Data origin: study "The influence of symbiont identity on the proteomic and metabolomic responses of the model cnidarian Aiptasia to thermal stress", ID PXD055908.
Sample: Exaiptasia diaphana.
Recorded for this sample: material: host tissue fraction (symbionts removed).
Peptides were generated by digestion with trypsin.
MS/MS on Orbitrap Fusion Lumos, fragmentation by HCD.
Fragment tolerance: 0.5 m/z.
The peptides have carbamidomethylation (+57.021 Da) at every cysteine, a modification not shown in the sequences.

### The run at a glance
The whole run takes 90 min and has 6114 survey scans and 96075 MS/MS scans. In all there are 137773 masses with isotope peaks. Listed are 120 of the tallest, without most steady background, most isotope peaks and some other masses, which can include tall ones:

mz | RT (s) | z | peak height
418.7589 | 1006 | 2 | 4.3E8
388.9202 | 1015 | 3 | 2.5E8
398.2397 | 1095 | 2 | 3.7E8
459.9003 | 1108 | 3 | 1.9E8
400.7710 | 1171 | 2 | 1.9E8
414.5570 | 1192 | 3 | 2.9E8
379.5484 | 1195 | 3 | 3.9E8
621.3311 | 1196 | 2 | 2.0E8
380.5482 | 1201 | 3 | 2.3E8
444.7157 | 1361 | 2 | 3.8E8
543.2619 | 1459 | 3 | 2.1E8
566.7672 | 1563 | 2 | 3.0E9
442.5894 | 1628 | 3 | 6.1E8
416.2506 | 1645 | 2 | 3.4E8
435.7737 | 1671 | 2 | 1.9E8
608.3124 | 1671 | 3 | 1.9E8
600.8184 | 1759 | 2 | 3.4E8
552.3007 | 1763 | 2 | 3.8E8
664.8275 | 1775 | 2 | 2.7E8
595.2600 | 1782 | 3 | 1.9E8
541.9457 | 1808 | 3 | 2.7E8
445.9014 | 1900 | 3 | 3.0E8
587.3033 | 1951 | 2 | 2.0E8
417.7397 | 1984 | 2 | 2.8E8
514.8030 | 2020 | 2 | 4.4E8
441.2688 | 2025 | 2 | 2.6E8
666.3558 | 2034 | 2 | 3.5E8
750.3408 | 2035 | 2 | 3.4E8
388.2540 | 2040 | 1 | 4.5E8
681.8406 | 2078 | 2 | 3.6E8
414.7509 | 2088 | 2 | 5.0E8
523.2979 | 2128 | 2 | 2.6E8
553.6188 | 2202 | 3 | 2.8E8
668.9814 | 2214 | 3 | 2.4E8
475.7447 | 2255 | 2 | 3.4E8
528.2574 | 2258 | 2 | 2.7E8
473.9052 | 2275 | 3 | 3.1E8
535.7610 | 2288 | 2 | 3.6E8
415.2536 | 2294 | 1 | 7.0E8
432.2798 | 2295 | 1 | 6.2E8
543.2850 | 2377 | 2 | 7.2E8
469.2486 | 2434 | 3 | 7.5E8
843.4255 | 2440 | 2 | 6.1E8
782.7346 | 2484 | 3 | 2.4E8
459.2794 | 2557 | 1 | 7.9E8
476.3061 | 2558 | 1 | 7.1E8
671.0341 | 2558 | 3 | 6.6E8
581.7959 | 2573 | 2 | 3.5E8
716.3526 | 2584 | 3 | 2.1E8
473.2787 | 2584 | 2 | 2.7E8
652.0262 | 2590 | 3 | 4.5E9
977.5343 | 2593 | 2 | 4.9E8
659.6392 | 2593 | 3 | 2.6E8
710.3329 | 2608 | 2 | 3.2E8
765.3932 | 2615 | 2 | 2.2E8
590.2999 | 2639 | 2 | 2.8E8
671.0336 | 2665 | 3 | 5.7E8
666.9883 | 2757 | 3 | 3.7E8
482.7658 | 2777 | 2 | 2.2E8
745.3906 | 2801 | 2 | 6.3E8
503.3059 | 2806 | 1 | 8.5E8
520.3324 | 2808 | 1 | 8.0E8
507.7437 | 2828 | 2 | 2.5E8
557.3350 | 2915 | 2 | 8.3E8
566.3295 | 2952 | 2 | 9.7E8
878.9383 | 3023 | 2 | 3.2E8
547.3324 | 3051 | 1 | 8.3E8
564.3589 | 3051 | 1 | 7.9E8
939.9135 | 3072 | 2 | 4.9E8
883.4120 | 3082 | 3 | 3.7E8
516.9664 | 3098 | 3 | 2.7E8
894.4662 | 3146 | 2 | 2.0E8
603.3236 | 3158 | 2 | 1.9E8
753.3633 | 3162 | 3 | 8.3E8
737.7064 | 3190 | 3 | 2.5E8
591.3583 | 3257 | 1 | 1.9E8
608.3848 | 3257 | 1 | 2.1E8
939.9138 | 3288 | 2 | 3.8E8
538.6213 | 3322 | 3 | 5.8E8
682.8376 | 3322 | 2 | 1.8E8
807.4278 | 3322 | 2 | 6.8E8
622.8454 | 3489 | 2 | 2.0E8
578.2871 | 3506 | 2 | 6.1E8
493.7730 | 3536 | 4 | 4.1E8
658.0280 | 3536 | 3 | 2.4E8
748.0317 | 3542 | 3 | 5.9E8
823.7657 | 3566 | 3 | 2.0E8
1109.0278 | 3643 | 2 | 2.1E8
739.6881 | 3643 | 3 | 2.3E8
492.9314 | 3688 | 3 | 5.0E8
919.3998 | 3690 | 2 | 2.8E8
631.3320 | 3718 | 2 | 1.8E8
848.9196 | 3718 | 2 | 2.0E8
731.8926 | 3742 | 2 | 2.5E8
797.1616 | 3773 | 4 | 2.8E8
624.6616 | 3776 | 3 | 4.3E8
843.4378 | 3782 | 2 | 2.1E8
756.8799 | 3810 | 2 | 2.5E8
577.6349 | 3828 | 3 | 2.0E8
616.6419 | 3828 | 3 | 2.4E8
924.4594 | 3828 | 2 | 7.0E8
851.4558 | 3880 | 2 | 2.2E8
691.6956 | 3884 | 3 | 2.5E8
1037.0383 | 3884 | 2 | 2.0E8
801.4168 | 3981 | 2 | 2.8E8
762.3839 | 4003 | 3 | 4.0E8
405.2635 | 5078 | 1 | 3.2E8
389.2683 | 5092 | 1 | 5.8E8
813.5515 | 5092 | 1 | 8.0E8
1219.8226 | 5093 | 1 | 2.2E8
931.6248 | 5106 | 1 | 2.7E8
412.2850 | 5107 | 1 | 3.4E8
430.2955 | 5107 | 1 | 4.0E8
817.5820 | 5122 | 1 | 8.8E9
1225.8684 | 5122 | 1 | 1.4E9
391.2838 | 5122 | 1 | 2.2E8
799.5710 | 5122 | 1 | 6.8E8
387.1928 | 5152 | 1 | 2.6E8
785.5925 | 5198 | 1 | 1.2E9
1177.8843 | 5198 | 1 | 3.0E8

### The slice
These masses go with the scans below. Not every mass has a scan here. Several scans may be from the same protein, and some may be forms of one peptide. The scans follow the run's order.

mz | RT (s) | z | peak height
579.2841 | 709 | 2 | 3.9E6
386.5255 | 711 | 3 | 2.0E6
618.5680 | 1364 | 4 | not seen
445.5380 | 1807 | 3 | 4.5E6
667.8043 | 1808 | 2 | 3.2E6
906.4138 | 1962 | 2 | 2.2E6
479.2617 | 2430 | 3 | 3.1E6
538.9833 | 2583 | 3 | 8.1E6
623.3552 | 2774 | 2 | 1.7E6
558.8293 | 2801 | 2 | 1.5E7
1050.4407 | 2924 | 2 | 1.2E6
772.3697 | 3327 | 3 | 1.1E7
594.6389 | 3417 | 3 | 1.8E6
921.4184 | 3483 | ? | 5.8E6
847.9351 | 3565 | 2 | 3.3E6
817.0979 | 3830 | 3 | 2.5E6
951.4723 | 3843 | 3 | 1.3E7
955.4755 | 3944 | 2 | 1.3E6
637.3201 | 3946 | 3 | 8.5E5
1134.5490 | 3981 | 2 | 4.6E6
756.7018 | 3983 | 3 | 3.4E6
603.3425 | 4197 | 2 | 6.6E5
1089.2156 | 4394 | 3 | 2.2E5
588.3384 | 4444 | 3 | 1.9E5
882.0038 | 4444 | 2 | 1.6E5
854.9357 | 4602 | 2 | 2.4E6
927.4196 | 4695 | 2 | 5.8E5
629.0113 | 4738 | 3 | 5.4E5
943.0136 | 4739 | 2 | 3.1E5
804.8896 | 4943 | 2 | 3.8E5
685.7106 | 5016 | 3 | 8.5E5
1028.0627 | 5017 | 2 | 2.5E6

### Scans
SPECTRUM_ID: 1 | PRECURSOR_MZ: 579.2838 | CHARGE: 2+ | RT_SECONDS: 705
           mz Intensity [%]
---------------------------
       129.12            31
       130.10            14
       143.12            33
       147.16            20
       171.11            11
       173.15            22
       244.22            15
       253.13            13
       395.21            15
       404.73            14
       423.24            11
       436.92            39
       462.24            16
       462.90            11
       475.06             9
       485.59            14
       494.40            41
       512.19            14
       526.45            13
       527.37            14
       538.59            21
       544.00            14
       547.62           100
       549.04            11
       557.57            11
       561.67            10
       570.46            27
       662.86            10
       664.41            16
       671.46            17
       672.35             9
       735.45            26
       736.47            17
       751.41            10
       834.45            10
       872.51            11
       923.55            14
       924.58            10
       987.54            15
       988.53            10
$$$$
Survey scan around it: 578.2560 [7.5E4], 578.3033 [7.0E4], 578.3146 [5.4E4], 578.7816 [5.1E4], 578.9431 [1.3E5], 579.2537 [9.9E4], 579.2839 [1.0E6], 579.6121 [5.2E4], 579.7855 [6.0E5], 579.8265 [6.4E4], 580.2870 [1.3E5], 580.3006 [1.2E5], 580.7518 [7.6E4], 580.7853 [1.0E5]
Annotated peaks:
  147.16 y1 +K
  664.41 y5
  735.45 y6 +A
  872.51 y7 +H
  436.92 y7++
  987.54 y8 +D
  544.00 y9++ +V
  171.11 b2 +AV
  423.24 b4 +DH
  751.41 b7 +AQE
  129.12 y1-H2O
  143.12 a2
  395.21 a4
  494.40 y8++ or b5
  570.46 precursor-H2O++
  988.53 y8 isotope
Likeliest peptide: AVDHAQEM[Oxidation]LK
Estimated confidence: confident

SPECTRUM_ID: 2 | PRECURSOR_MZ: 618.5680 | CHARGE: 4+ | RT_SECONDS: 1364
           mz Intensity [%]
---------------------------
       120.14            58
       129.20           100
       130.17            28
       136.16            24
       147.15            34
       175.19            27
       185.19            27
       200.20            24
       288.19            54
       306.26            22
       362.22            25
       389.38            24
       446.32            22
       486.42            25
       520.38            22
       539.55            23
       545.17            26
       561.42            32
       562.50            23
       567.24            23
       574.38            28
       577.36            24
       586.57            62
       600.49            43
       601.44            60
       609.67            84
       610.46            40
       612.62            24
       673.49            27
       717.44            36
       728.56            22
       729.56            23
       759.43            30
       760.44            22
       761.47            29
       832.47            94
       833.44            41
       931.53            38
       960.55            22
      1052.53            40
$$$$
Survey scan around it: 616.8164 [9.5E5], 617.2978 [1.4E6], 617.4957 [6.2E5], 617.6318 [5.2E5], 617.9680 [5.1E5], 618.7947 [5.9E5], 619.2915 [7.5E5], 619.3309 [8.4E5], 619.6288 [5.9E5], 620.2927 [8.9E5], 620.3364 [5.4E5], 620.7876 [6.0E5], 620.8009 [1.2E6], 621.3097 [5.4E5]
Annotated peaks: no ion series assigned
Likeliest peptide: not identified

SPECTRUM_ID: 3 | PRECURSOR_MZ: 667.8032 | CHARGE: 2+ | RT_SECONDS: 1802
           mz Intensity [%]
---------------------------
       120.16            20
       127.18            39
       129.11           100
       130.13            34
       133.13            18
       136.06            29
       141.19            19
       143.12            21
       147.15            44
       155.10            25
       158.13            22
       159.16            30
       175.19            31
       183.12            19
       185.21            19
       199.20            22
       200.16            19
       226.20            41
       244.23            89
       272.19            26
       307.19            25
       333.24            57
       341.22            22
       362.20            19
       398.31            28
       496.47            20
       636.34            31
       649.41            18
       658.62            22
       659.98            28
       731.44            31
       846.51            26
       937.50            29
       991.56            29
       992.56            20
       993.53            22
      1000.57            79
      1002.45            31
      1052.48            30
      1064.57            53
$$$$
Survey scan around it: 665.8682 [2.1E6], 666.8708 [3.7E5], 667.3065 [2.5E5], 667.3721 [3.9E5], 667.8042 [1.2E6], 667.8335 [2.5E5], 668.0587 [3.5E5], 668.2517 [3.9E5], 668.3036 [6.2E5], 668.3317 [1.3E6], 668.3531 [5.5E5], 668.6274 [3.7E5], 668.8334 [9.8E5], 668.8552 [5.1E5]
Annotated peaks:
  147.15 y1 +K
  333.24 y2 +W
  636.34 y5 +TSD
  937.50 y7 +WD
  1052.48 y8 +D
  155.10 b2 +GP
  398.31 b4 +KD
  1002.45 b9
  129.11 y1-H2O
  127.18 a2
  159.16 Imm-W
Likeliest peptide: GPKDWDTSDWK
Estimated confidence: confident

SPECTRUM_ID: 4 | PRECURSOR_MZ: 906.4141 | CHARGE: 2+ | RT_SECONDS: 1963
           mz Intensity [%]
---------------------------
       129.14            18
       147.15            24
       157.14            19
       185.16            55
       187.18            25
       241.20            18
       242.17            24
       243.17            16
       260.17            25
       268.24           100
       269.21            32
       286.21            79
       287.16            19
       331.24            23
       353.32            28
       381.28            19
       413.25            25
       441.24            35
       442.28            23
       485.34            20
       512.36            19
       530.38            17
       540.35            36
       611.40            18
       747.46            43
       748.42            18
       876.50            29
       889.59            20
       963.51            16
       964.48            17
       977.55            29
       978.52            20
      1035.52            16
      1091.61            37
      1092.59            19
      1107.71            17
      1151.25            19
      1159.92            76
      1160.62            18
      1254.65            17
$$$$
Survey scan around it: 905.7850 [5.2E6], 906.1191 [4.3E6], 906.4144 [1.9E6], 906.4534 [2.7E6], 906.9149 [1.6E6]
Annotated peaks:
  147.15 y1 +K
  260.17 y2 +L
  331.24 y3 +A
  530.38 y5 +AQ
  747.46 y7 +GC
  876.50 y8 +E
  977.55 y9 +T
  1091.61 y10 +N
  1254.65 y11 +Y
  129.14 b2 +GA
  242.17 b3 +I
  441.24 y4-H2O
  512.36 y5-H2O
  540.35 b7-H2O
  748.42 y7 isotope
  978.52 y9 isotope
  1092.59 y10 isotope
Likeliest peptide: GAIGSGDYNTEGCAQALK
Estimated confidence: confident

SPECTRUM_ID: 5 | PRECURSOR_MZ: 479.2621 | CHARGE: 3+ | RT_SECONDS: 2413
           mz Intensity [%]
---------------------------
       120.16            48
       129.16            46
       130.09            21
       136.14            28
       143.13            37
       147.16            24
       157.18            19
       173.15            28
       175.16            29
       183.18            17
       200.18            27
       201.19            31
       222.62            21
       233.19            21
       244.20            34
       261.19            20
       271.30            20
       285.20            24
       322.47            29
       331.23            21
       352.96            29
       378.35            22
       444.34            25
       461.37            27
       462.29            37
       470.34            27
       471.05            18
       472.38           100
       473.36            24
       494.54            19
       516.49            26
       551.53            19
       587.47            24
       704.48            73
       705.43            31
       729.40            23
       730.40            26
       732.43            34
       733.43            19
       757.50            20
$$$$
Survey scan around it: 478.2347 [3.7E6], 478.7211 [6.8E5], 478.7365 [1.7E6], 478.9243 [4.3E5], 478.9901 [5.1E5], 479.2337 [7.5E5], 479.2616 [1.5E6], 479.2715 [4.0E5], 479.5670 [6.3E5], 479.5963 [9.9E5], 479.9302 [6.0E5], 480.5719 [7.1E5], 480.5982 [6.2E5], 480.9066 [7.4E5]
Annotated peaks:
  147.16 y1 +K
  244.20 y2 +P
  331.23 y3 +S
  444.34 y4 +L
  704.48 y6 +PY
  352.96 y6++
  472.38 b4
  285.20 b5++ +P
  732.43 b6 +Y
  129.16 y1-H2O
  200.18 a2
  120.16 Imm-F
  136.14 Imm-Y
  473.36 b4 isotope
  705.43 y6 isotope
  733.43 b6 isotope
Likeliest peptide: ARPFPYPYLSPK
Estimated confidence: confident

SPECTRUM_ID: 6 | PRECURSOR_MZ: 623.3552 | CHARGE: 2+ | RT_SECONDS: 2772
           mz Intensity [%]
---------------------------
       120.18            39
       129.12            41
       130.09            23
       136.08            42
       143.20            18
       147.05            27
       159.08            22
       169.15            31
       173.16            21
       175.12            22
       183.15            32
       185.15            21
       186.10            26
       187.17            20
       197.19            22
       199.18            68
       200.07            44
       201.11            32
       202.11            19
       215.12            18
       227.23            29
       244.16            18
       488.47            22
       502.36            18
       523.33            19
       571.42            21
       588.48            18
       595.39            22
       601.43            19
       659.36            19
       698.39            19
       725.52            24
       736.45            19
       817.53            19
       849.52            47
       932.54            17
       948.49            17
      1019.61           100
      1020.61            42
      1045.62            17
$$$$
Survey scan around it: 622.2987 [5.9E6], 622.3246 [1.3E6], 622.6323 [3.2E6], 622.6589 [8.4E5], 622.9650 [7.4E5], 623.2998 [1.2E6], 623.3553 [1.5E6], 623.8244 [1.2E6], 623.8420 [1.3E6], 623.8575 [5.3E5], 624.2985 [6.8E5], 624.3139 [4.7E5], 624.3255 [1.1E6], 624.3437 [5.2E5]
Annotated peaks:
  175.12 y1 +R
  488.47 y4 +TIV
  601.43 y5 +I
  817.53 y7 +SE
  932.54 y8 +D
  1019.61 y9 +S
  227.23 b2 +LL
  199.18 a2
  1020.61 y9 isotope
Likeliest peptide: LLSDSEITIVR
Estimated confidence: confident

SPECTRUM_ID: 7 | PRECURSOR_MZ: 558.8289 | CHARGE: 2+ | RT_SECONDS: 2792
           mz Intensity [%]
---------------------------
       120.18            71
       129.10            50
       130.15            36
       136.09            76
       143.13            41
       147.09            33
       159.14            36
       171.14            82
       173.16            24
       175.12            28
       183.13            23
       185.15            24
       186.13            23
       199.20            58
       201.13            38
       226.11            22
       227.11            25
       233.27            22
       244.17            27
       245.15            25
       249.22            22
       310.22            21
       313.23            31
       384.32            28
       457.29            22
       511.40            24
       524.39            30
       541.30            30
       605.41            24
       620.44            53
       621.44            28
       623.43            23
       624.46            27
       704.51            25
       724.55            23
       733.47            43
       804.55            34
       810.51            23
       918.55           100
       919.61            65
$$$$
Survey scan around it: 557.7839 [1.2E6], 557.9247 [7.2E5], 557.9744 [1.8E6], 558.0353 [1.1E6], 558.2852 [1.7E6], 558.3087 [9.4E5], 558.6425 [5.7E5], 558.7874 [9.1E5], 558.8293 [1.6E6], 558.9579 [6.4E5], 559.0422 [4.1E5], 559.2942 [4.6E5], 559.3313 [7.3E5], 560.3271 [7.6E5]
Annotated peaks:
  175.12 y1 +R
  620.44 y5
  733.47 y6 +I
  804.55 y7 +A
  918.55 y8 +N
  199.20 b2 +VV
  313.23 b3 +N
  384.32 b4 +A
  171.14 a2
  120.18 Imm-F
  621.44 y5 isotope
  919.61 y8 isotope
Likeliest peptide: VVNAIQAFVR
Estimated confidence: confident

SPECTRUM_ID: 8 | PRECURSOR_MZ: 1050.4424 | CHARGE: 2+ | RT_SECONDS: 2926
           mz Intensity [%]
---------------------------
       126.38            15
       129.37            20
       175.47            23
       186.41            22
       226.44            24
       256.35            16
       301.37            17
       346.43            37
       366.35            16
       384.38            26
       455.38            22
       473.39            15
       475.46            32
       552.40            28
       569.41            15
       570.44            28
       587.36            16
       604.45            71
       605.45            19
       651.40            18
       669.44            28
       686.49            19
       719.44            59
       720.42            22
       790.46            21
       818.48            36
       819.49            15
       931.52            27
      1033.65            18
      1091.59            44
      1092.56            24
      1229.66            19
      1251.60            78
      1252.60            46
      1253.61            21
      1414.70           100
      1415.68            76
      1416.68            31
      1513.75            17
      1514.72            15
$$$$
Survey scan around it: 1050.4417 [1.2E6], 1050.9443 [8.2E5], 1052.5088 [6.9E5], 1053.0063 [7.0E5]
Annotated peaks:
  175.47 y1 +R
  346.43 y3 +GN
  475.46 y4 +E
  604.45 y5 +E
  719.44 y6 +D
  818.48 y7 +V
  931.52 y8 +L
  1091.59 y9 +C
  1251.60 y10 +C
  1414.70 y11 +Y
  1513.75 y12 +V
  129.37 b2 +GA
  186.41 b3 +G
  473.39 b6 +TDA
  587.36 b7 +N
  686.49 b8 +V
  384.38 b5-H2O
  455.38 b6-H2O
  569.41 b7-H2O
  570.44 b7-NH3
  669.44 b8-NH3
  605.45 y5 isotope
  720.42 y6 isotope
  819.49 y7 isotope
  1092.56 y9 isotope
  1252.60 y10 isotope
  1415.68 y11 isotope
  1514.72 y12 isotope
Likeliest peptide: GAGTDANVYCCLVDEEGNR
Estimated confidence: confident

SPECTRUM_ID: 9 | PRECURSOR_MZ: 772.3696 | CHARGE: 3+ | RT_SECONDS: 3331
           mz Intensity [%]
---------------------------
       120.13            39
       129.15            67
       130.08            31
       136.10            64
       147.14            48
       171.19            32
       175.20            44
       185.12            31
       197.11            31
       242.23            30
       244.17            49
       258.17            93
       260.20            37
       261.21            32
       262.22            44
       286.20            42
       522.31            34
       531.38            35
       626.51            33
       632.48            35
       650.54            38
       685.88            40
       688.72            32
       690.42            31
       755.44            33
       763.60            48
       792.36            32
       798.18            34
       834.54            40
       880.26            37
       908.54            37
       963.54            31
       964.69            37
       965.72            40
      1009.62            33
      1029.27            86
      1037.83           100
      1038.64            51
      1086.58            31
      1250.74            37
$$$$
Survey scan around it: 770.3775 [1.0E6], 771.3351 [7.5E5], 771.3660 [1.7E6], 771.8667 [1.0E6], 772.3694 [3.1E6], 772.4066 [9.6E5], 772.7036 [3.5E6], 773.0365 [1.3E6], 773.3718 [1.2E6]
Compared with scan 4, the neutral mass is about 503.27 Da heavier. Shared peaks include that scan's b2, b3, y1 and y2. Moved by the same mass: scan 4's y3 to 834.54 (y7 here), y7 to 1250.74 (y11 here).
Annotated peaks:
  147.14 y1 +K
  260.20 y2 +I
  522.31 y4 +DF
  650.54 y5 +K
  763.60 y6 +L
  834.54 y7 +A
  1250.74 y11
  690.42 y12++ +E
  798.18 y14++ +NT
  965.72 y17++ +GDY
  1037.83 y19++ +GS
  129.15 b2 +GA
  242.23 b3 +I
  120.13 Imm-F
  136.10 Imm-Y
Likeliest peptide: GAIGSGDYNTEGCAQALKDFIK
Estimated confidence: confident

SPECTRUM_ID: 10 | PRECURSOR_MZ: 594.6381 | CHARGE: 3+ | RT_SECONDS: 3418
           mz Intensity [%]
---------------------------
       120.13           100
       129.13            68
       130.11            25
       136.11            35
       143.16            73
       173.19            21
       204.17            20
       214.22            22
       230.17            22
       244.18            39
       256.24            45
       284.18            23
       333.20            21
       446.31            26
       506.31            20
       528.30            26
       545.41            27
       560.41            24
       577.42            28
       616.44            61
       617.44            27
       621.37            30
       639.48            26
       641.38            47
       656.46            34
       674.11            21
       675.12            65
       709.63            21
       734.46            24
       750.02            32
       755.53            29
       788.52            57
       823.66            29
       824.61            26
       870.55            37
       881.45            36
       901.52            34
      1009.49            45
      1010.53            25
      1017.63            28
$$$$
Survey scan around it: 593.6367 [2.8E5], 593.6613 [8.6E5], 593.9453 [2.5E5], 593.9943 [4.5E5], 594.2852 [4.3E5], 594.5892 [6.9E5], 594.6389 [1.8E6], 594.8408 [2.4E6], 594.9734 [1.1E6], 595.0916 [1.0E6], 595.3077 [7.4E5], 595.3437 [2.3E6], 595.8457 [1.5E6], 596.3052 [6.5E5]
Annotated peaks:
  506.31 y4
  621.37 y5 +D
  734.46 y6 +I
  881.45 y7 +F
  143.16 b2++ +RQ
  528.30 b4 +EN
  641.38 b5 +I
  788.52 b6 +F
  901.52 b7 +L
  129.13 a1 or y1-H2O
  120.13 Imm-F
Likeliest peptide: RQENIFLFIDACQK
Estimated confidence: confident

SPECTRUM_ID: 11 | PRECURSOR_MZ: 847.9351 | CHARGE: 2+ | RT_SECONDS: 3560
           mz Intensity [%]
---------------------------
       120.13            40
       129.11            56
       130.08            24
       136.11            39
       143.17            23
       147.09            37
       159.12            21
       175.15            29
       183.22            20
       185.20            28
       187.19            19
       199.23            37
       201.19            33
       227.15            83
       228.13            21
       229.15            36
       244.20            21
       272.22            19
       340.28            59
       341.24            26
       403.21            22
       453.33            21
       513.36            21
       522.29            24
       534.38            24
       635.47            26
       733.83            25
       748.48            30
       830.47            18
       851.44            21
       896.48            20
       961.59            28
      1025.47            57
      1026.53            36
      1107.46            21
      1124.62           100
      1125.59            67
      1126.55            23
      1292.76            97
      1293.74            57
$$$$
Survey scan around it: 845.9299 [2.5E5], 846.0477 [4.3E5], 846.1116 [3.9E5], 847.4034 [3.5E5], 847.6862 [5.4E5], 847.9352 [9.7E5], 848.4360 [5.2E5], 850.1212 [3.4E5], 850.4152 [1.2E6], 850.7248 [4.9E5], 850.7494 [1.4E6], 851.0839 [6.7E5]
Annotated peaks:
  147.09 y1 +K
  961.59 y8
  1292.76 y11 +DSE
  201.19 b2 +SI
  403.21 b4 +SD
  1107.46 b10
  129.11 y1-H2O
  183.22 b2-H2O
  1293.74 y11 isotope
Likeliest peptide: SISDDSEKNMISKLK
Estimated confidence: possible
Other contenders: TQVHSVEDEVPELIV as its M+1 isotope [unlikely]
More than one peptide fits the precursor and some of the fragments.

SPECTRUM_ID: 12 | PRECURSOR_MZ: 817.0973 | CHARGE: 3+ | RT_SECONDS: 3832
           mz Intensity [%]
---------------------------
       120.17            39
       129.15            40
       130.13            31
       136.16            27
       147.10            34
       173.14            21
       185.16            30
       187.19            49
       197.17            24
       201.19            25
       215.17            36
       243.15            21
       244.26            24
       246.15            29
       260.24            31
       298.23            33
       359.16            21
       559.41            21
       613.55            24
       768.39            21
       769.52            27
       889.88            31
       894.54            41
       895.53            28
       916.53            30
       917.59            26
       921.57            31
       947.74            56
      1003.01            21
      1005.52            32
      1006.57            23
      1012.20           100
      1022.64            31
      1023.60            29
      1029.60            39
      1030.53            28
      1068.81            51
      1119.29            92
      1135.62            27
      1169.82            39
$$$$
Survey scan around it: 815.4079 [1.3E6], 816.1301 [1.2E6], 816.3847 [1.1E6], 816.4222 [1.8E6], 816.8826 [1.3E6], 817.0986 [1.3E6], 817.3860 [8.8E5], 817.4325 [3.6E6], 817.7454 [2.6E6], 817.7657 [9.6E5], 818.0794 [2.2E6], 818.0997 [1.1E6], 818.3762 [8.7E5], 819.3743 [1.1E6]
Annotated peaks:
  147.10 y1 +K
  260.24 y2 +L
  894.54 y7
  1022.64 y8 +Q
  1135.62 y9 +L
  1068.81 y18++
  201.19 b2 +LS
  916.53 b8
  1029.60 b9 +I
  129.15 y1-H2O
  243.15 y2-NH3
  613.55 b11-H2O++
  769.52 b14-H2O++
  173.14 a2
  136.16 Imm-Y
  895.53 y7 isotope
  1030.53 b9 isotope
Likeliest peptide: LSLDEKDDIITALQTQNQYLK
Estimated confidence: probable

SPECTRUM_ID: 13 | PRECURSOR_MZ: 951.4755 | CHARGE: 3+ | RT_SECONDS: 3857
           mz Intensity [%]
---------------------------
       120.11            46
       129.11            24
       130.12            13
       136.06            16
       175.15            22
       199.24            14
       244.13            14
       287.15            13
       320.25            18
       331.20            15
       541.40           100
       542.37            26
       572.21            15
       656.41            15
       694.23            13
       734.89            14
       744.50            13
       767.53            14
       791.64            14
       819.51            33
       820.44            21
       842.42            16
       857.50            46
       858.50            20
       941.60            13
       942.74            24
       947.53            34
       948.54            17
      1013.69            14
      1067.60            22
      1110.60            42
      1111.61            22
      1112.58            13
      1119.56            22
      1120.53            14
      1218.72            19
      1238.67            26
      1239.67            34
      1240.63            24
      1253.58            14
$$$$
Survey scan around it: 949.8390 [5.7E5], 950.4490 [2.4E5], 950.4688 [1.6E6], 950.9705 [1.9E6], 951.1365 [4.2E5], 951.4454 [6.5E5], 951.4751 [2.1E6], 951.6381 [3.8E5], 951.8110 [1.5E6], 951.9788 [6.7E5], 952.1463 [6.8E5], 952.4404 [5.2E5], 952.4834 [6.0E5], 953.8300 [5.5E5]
Annotated peaks:
  175.15 y1 +R
  331.20 y3 +GV
  541.40 y5 +PI
  656.41 y6 +D
  819.51 y7 +Y
  947.53 y8 +Q
  1110.60 y9 +Y
  1238.67 y10 +Q
  857.50 b8
  1067.60 b10 +PL
  1239.67 b12 +GD
  694.23 b13++ +F
  199.24 a2
  120.11 Imm-F
  136.06 Imm-Y
  542.37 y5 isotope
  820.44 y7 isotope
  858.50 b8 isotope
  948.54 y8 isotope
  1111.61 y9 isotope
  1240.63 b12 isotope
Likeliest peptide: ILSDRGTNPLGDFEVQYQYDPIGVR
Estimated confidence: confident

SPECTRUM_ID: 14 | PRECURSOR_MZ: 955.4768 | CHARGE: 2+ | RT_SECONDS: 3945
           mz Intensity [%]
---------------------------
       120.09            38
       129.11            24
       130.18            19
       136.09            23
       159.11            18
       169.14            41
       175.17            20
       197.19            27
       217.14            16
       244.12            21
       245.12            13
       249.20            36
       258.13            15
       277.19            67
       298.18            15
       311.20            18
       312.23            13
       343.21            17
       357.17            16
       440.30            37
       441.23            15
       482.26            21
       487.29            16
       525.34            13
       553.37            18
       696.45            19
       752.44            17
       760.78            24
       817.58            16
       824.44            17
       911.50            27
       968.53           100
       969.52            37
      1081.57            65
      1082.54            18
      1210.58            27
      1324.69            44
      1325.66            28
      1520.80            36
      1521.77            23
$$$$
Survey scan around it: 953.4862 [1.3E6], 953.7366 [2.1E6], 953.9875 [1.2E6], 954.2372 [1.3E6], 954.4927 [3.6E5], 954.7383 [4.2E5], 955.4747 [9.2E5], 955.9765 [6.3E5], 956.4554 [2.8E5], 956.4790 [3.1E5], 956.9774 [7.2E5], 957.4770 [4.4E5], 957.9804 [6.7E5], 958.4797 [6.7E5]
Annotated peaks:
  175.17 y1 +R
  482.26 y3 +CF
  696.45 y5 +TL
  824.44 y6 +Q
  911.50 y7 +S
  968.53 y8 +G
  1081.57 y9 +L
  1210.58 y10 +E
  1324.69 y11 +N
  1520.80 y13 +PV
  760.78 y13++
  817.58 y14++ +I
  277.19 b2 +FE
  487.29 b4 +IP
  249.20 a2
  969.52 y8 isotope
  1082.54 y9 isotope
  1325.66 y11 isotope
  1521.77 y13 isotope
Likeliest peptide: FEIPVNELGSQTLCFR
Estimated confidence: confident

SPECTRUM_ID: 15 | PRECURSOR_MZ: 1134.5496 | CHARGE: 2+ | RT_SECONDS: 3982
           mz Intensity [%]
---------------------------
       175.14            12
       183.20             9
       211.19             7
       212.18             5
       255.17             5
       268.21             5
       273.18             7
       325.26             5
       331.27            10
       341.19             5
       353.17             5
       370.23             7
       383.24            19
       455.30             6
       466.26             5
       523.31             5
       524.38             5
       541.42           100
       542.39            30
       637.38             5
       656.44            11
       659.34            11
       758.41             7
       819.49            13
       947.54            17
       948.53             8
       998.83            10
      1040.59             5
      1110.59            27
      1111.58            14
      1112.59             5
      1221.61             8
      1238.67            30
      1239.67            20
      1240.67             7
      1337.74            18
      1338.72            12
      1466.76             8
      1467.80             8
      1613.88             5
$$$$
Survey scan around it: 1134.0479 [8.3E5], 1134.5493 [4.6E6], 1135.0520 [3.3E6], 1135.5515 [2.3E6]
Compared with scan 13, this peptide measures about 584.32 Da lighter. Shared peaks include scan 13's y1, y3, y5, y6, y7, y8, y9 and y10. Shifted by that mass: scan 13's b8 to 273.18 (b3 here).
Annotated peaks:
  175.14 y1 +R
  331.27 y3 +GV
  541.42 y5 +PI
  656.44 y6 +D
  819.49 y7 +Y
  947.54 y8 +Q
  1110.59 y9 +Y
  1238.67 y10 +Q
  1337.74 y11 +V
  1466.76 y12 +E
  1613.88 y13 +F
  998.83 y17++
  273.18 b3 +GTN
  370.23 b4 +P
  524.38 y5-NH3
  1221.61 y10-NH3
  255.17 b3-H2O
  353.17 b4-NH3
  466.26 b5-NH3
  523.31 b6-NH3
  637.38 b7-H2O
  455.30 a5
  542.39 y5 isotope
  948.53 y8 isotope
  1111.58 y9 isotope
  1239.67 y10 isotope
  1338.72 y11 isotope
  1467.80 y12 isotope
Likeliest peptide: GTNPLGDFEVQYQYDPIGVR
Estimated confidence: confident

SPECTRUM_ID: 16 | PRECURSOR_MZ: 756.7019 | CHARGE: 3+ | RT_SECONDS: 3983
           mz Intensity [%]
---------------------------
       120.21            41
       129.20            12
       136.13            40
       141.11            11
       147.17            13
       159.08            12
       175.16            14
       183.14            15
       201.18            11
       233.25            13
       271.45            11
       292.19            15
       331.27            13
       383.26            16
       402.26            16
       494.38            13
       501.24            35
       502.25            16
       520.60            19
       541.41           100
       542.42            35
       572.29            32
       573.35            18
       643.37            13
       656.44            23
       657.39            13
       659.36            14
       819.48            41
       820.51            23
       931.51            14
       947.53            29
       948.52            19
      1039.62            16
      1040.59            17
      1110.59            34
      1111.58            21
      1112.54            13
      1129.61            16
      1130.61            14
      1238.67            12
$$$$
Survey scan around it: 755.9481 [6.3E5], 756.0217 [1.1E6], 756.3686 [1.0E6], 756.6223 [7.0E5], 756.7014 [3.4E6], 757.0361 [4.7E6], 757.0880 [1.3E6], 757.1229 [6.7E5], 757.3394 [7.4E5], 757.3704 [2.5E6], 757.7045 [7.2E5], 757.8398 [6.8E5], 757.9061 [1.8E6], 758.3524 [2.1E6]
The same neutral mass as scan 15, at another charge and at about the same time. Recurring here: scan 15's y1, y3, y5, y6, y7, y8, y9 and y10.
Annotated peaks:
  175.16 y1 +R
  331.27 y3 +GV
  541.41 y5 +PI
  271.45 y5++
  656.44 y6 +D
  819.48 y7 +Y
  947.53 y8 +Q
  1110.59 y9 +Y
  1238.67 y10 +Q
  159.08 b2 +GT
  931.51 b9
  141.11 b2-H2O
  120.21 Imm-F
  136.13 Imm-Y
  542.42 y5 isotope
  820.51 y7 isotope
  948.52 y8 isotope
  1111.58 y9 isotope
Likeliest peptide: GTNPLGDFEVQYQYDPIGVR
Estimated confidence: confident

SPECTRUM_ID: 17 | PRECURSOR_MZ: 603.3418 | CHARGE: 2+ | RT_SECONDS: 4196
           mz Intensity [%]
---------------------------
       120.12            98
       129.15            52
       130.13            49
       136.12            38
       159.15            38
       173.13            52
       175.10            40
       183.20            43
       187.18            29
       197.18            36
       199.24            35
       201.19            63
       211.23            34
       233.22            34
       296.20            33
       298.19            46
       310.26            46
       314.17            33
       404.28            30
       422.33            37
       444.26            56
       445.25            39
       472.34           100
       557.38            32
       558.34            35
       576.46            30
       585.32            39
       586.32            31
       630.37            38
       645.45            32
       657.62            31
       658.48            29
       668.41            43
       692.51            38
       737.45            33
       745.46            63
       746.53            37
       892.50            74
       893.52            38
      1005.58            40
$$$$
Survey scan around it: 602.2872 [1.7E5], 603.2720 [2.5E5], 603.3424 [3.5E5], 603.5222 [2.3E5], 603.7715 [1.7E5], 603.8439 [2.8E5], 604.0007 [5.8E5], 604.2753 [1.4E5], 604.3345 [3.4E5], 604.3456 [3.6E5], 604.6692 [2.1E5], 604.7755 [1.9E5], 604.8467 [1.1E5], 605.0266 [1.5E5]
Annotated peaks:
  404.28 y3 +QEK
  630.37 y5 +LI
  745.46 y6 +D
  892.50 y7 +F
  1005.58 y8 +L
  201.19 b2 +LS
  314.17 b3 +L
  576.46 b5 +FD
  129.15 y1-H2O
  296.20 b3-H2O
  558.34 b5-H2O
  173.13 a2
  120.12 Imm-F
  746.53 y6 isotope
  893.52 y7 isotope
Likeliest peptide: LSLFDLIQEK
Estimated confidence: confident

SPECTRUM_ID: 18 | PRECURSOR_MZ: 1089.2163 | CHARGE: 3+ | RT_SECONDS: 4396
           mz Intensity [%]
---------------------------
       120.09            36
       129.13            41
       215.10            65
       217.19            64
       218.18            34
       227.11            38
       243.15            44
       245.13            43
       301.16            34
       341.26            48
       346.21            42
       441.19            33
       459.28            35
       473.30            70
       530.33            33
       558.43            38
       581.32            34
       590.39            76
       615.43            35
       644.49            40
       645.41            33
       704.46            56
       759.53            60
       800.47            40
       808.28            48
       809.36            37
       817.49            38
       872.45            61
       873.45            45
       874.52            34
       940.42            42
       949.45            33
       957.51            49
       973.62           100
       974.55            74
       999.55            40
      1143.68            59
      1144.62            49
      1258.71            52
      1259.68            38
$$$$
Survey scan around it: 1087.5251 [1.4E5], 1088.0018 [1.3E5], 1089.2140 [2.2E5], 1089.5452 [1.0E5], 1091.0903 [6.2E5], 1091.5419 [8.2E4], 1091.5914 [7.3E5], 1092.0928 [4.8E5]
Annotated peaks:
  218.18 y2 +AK
  346.21 y3 +Q
  459.28 y4 +I
  530.33 y5 +A
  644.49 y6 +N
  759.53 y7 +D
  872.45 y8 +L
  973.62 y9 +T
  1143.68 y11 +GL
  1258.71 y12 +D
  808.28 y15++ +PFL
  243.15 b2 +EI
  957.51 b8
  129.13 y1-H2O
  215.10 a2
  120.09 Imm-F
  974.55 y9 isotope
  1144.62 y11 isotope
  1259.68 y12 isotope
Likeliest peptide: EIPENFKVTSEM[Oxidation]VEPFLDGLTLDNAIQAK as its M+1 isotope
Estimated confidence: probable
Other contenders: EIP[Oxidation]ENFKVTSEMVEPFLDGLTLDNAIQAK as its M+1 isotope [unlikely]
Positional isomers that this scan does not fully resolve.

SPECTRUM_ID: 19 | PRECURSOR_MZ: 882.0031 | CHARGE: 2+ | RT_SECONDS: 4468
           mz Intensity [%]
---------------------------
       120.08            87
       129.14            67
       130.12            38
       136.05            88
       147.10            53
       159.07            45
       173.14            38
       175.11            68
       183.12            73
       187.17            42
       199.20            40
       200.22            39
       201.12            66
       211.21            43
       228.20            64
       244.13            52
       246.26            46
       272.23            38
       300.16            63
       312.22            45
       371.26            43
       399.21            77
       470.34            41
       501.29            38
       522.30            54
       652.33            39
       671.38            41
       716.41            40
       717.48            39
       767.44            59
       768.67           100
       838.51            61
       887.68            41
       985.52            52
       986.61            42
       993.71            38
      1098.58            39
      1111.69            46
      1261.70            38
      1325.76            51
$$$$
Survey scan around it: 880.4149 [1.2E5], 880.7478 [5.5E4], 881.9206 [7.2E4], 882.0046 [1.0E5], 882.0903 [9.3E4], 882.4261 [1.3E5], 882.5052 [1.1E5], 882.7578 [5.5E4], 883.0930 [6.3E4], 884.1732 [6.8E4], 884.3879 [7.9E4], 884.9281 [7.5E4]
Annotated peaks:
  147.10 y1 +K
  246.26 y2 +V
  1111.69 y9
  1325.76 y11 +TL
  768.67 y13++ +PL
  228.20 b2 +IN
  652.33 b6
  129.14 y1-H2O
  522.30 y4 or b5-NH3
  136.05 Imm-Y
Likeliest peptide: INPLTLM[Oxidation]EISLYIVK
Estimated confidence: probable

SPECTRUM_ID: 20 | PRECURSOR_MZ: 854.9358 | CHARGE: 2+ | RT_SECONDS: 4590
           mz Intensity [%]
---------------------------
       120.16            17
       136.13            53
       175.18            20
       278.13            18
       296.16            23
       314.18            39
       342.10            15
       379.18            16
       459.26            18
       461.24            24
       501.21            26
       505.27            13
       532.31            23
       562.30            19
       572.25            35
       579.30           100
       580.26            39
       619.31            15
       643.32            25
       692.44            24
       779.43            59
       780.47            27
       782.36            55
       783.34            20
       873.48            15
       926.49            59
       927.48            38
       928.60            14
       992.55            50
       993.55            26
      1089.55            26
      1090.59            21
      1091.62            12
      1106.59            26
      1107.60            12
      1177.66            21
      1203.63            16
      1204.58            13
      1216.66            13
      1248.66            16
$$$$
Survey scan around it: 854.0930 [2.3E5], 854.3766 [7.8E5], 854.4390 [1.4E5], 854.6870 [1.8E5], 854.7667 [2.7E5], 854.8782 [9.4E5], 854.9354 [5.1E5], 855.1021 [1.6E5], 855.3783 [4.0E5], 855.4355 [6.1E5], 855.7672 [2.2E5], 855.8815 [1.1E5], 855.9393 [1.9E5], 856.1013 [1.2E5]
Annotated peaks:
  175.18 y1 +R
  459.26 y4 +VGQ
  992.55 y9
  1106.59 y10 +N
  1177.66 y11 +A
  1248.66 y12 +A
  314.18 b3 +[Acetyl]-ASL
  461.24 b4 +F
  532.31 b5 +A
  1089.55 y10-NH3
  296.16 b3-H2O
  120.16 Imm-F
  993.55 y9 isotope
  1090.59 y10-NH3 isotope
  1107.60 y10 isotope
Likeliest peptide: [Acetyl]-ASLFAANPFTTSVGQR
Estimated confidence: probable

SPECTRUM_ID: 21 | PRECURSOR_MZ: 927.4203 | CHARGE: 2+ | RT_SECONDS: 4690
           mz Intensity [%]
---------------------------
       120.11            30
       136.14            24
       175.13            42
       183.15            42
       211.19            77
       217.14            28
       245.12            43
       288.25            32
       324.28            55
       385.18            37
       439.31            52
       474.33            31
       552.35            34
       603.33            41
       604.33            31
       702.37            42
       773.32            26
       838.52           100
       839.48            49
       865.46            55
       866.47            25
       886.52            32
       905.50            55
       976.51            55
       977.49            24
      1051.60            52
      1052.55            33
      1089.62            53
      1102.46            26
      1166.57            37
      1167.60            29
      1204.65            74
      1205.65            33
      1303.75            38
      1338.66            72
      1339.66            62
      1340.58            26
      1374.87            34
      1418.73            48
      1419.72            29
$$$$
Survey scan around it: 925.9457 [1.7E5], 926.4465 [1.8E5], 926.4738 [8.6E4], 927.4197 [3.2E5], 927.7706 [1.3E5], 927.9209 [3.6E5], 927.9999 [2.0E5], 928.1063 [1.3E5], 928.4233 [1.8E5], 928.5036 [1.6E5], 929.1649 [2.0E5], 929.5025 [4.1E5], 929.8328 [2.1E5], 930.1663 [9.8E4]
Annotated peaks:
  175.13 y1 +R
  288.25 y2 +I
  474.33 y3 +W
  603.33 y4 +E
  702.37 y5 +V
  865.46 y6 +Y
  1051.60 y7 +W
  1166.57 y8 +D
  1338.66 y10 +GD
  245.12 b2 +DE
  385.18 b4-H2O
  217.14 a2
  136.14 Imm-Y
  866.47 y6 isotope
  1052.55 y7 isotope
  1167.60 y8 isotope
  1339.66 y10 isotope
Likeliest peptide: DETGLGDDWYVEWIR
Estimated confidence: confident

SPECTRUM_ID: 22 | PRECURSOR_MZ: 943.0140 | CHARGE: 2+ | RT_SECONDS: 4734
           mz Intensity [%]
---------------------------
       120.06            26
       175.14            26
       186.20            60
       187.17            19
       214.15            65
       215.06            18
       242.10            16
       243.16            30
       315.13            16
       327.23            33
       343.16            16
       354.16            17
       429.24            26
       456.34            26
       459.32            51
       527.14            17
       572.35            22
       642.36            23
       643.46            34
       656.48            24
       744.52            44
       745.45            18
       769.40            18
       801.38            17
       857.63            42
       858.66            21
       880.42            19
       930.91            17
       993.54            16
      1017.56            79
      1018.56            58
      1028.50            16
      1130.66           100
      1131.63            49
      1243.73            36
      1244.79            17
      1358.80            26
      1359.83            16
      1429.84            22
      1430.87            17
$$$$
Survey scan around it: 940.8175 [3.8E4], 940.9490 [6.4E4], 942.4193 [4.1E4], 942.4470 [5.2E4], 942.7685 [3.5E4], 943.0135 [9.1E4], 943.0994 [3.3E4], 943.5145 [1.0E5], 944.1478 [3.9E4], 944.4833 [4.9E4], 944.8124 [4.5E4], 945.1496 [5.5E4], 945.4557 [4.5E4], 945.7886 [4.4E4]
Annotated peaks:
  175.14 y1 +R
  459.32 y4 +GNI
  572.35 y5 +I
  643.46 y6 +A
  744.52 y7 +T
  857.63 y8 +L
  429.24 y8++
  1017.56 y9 +C
  1130.66 y10 +L
  1243.73 y11 +I
  1358.80 y12 +D
  1429.84 y13 +A
  214.15 b2 +NV
  327.23 b3 +L
  456.34 b4 +E
  642.36 b6 +AD
  1028.50 b9 +ILC
  186.20 a2
  745.45 y7 isotope
  858.66 y8 isotope
  1018.56 y9 isotope
  1131.63 y10 isotope
  1244.79 y11 isotope
  1359.83 y12 isotope
  1430.87 y13 isotope
Likeliest peptide: NVLEADILCLTAIGNIR
Estimated confidence: confident

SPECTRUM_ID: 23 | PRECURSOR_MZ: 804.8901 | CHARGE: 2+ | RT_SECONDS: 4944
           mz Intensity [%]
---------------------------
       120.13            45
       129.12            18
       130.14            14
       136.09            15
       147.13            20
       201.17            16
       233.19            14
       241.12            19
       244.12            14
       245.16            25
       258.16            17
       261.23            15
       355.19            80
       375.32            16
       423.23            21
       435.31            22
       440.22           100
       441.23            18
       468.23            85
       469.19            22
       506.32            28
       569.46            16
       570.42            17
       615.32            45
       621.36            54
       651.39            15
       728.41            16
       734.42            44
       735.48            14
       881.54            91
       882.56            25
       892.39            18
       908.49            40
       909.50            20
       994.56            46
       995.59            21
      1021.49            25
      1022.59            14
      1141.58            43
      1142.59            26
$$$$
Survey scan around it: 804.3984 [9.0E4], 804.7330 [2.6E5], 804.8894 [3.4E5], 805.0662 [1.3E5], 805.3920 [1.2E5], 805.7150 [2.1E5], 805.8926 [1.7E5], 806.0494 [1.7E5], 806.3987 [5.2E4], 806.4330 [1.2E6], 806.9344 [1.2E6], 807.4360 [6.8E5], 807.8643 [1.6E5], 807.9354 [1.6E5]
Compared with scan 10, this peptide measures about 173.13 Da lighter. The peaks in common include that scan's y4, y5, y6 and y7. Moved by the same mass: that scan's b4 to 355.19 (b3 here), b5 to 468.23 (b4 here), b6 to 615.32 (b5 here), b7 to 728.41 (b6 here).
Annotated peaks:
  147.13 y1 +K
  435.31 y3 +CQ
  506.32 y4 +A
  621.36 y5 +D
  734.42 y6 +I
  881.54 y7 +F
  994.56 y8 +L
  1141.58 y9 +F
  241.12 b2 +[Gln->pyro-Glu]-QE
  355.19 b3 +N
  468.23 b4 +I
  615.32 b5 +F
  728.41 b6 +L
  129.12 y1-H2O
  258.16 y2-NH3
  440.22 a4
  120.13 Imm-F
  469.19 b4 isotope
  735.48 y6 isotope
  882.56 y7 isotope
  995.59 y8 isotope
  1142.59 y9 isotope
Likeliest peptide: [Gln->pyro-Glu]-QENIFLFIDACQK
Estimated confidence: confident

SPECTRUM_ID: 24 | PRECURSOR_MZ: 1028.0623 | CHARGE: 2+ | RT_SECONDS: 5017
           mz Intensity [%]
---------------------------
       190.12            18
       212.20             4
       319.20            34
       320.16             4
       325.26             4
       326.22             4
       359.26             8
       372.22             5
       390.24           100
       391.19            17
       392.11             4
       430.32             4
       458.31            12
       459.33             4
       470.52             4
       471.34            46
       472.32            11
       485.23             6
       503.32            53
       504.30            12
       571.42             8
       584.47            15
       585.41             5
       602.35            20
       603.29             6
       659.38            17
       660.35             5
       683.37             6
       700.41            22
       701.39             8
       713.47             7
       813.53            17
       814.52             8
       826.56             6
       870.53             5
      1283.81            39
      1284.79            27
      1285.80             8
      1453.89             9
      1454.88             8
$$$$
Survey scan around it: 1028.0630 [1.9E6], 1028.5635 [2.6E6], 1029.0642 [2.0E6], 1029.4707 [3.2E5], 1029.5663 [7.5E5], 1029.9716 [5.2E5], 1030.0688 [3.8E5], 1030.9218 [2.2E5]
Annotated peaks:
  471.34 y4
  584.47 y5 +I
  713.47 y6 +E
  826.56 y7 +L
  1283.81 y11
  1453.89 y13 +GI
  190.12 b1 +[Acetyl]-M[Oxidation]
  319.20 b2 +E
  390.24 b3 +A
  503.32 b4 +L
  602.35 b5 +V
  659.38 b6 +G
  372.22 b3-H2O
  485.23 b4-H2O
  391.19 b3 isotope
  472.32 y4 isotope
  504.30 b4 isotope
  585.41 y5 isotope
  603.29 b5 isotope
  660.35 b6 isotope
  1284.79 y11 isotope
  1454.88 y13 isotope
Likeliest peptide: [Acetyl]-M[Oxidation]EALVGIPFNVLEIPNLK
Estimated confidence: confident

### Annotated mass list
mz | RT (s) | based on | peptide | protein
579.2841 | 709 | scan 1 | AVDHAQEM[Oxidation]LK | Tetraspanin (A0A913Y1N2)
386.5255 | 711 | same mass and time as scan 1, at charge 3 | AVDHAQEM[Oxidation]LK | Tetraspanin (A0A913Y1N2)
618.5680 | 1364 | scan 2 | unknown | -
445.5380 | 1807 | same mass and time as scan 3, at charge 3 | GPKDWDTSDWK | Tetraspanin (A0A913Y1N2)
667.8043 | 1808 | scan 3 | GPKDWDTSDWK | Tetraspanin (A0A913Y1N2)
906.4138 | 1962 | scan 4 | GAIGSGDYNTEGCAQALK | Tetraspanin (A0A913Y1N2)
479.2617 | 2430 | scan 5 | ARPFPYPYLSPK | Arachidonate 5-lipoxygenase-like (A0A913YVD8)
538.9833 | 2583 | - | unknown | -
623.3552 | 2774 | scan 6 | LLSDSEITIVR | C2 domain-containing protein (A0A913WYJ7)
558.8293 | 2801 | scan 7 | VVNAIQAFVR | Calponin-homology (CH) domain-containing protein (A0A913Y6F0)
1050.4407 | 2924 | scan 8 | GAGTDANVYCCLVDEEGNR | Arachidonate 5-lipoxygenase-like (A0A913YVD8)
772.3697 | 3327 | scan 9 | GAIGSGDYNTEGCAQALKDFIK | Tetraspanin (A0A913Y1N2)
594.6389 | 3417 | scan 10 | RQENIFLFIDACQK | Calponin-homology (CH) domain-containing protein (A0A913Y6F0)
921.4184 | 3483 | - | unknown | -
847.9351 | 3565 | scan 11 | SISDDSEKNMISKLK (only a guess) | -
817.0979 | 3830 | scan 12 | LSLDEKDDIITALQTQNQYLK | GRIP domain-containing protein (A0A913XJ94)
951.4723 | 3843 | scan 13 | ILSDRGTNPLGDFEVQYQYDPIGVR | Arachidonate 5-lipoxygenase-like (A0A913YVD8)
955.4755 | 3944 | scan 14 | FEIPVNELGSQTLCFR | C2 domain-containing protein (A0A913WYJ7)
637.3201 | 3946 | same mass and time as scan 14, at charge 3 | FEIPVNELGSQTLCFR | C2 domain-containing protein (A0A913WYJ7)
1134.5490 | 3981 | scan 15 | GTNPLGDFEVQYQYDPIGVR | Arachidonate 5-lipoxygenase-like (A0A913YVD8)
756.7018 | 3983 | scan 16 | GTNPLGDFEVQYQYDPIGVR | Arachidonate 5-lipoxygenase-like (A0A913YVD8)
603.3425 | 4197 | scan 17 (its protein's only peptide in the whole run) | LSLFDLIQEK | BLUF domain-containing protein (A0A913XA05) (rests on one peptide)
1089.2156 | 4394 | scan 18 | EIPENFKVTSEM[Oxidation]VEPFLDGLTLDNAIQAK as its M+1 isotope (site uncertain) | Arachidonate 5-lipoxygenase-like (A0A913YVD8)
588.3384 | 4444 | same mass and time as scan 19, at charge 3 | INPLTLM[Oxidation]EISLYIVK | 26S proteasome non-ATPase regulatory subunit 13 (A0A913X8T2)
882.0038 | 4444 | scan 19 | INPLTLM[Oxidation]EISLYIVK | 26S proteasome non-ATPase regulatory subunit 13 (A0A913X8T2)
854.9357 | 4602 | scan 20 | [Acetyl]-ASLFAANPFTTSVGQR | TOM1-like protein 2 (A0A913X575)
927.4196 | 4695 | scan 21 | DETGLGDDWYVEWIR | Arachidonate 5-lipoxygenase-like (A0A913YVD8)
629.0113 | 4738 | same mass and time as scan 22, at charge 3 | NVLEADILCLTAIGNIR | 26S proteasome non-ATPase regulatory subunit 13 (A0A913X8T2)
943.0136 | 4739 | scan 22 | NVLEADILCLTAIGNIR | 26S proteasome non-ATPase regulatory subunit 13 (A0A913X8T2)
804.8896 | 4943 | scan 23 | [Gln->pyro-Glu]-QENIFLFIDACQK | Calponin-homology (CH) domain-containing protein (A0A913Y6F0)
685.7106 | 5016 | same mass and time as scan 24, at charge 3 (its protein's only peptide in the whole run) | [Acetyl]-M[Oxidation]EALVGIPFNVLEIPNLK | Oligosaccharyltransferase complex subunit (A0A913WQY2) (rests on one peptide)
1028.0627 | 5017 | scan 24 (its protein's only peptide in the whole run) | [Acetyl]-M[Oxidation]EALVGIPFNVLEIPNLK | Oligosaccharyltransferase complex subunit (A0A913WQY2) (rests on one peptide)

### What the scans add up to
- Scans 1, 3, 4 and 9: 4 peptides of Tetraspanin (A0A913Y1N2). These scans cover residues 137-146, 152-162 and 185-206 of its 242 residues.
- Scans 5, 8, 13, 15, 16, 18 and 21: 6 peptides of Arachidonate 5-lipoxygenase-like (A0A913YVD8). These scans cover residues 44-62, 103-117, 272-300, 625-649 and 671-682 of its 690 residues.
- Scans 6 and 14: 2 peptides of C2 domain-containing protein (A0A913WYJ7). These scans cover residues 193-208 and 267-277 of its 504 residues.
- Scans 7, 10 and 23: 3 peptides of Calponin-homology (CH) domain-containing protein (A0A913Y6F0). These scans cover residues 100-113 and 138-147 of its 175 residues.
- Scans 19 and 22: 2 peptides of 26S proteasome non-ATPase regulatory subunit 13 (A0A913X8T2). These scans cover residues 71-85 and 106-122 of its 376 residues.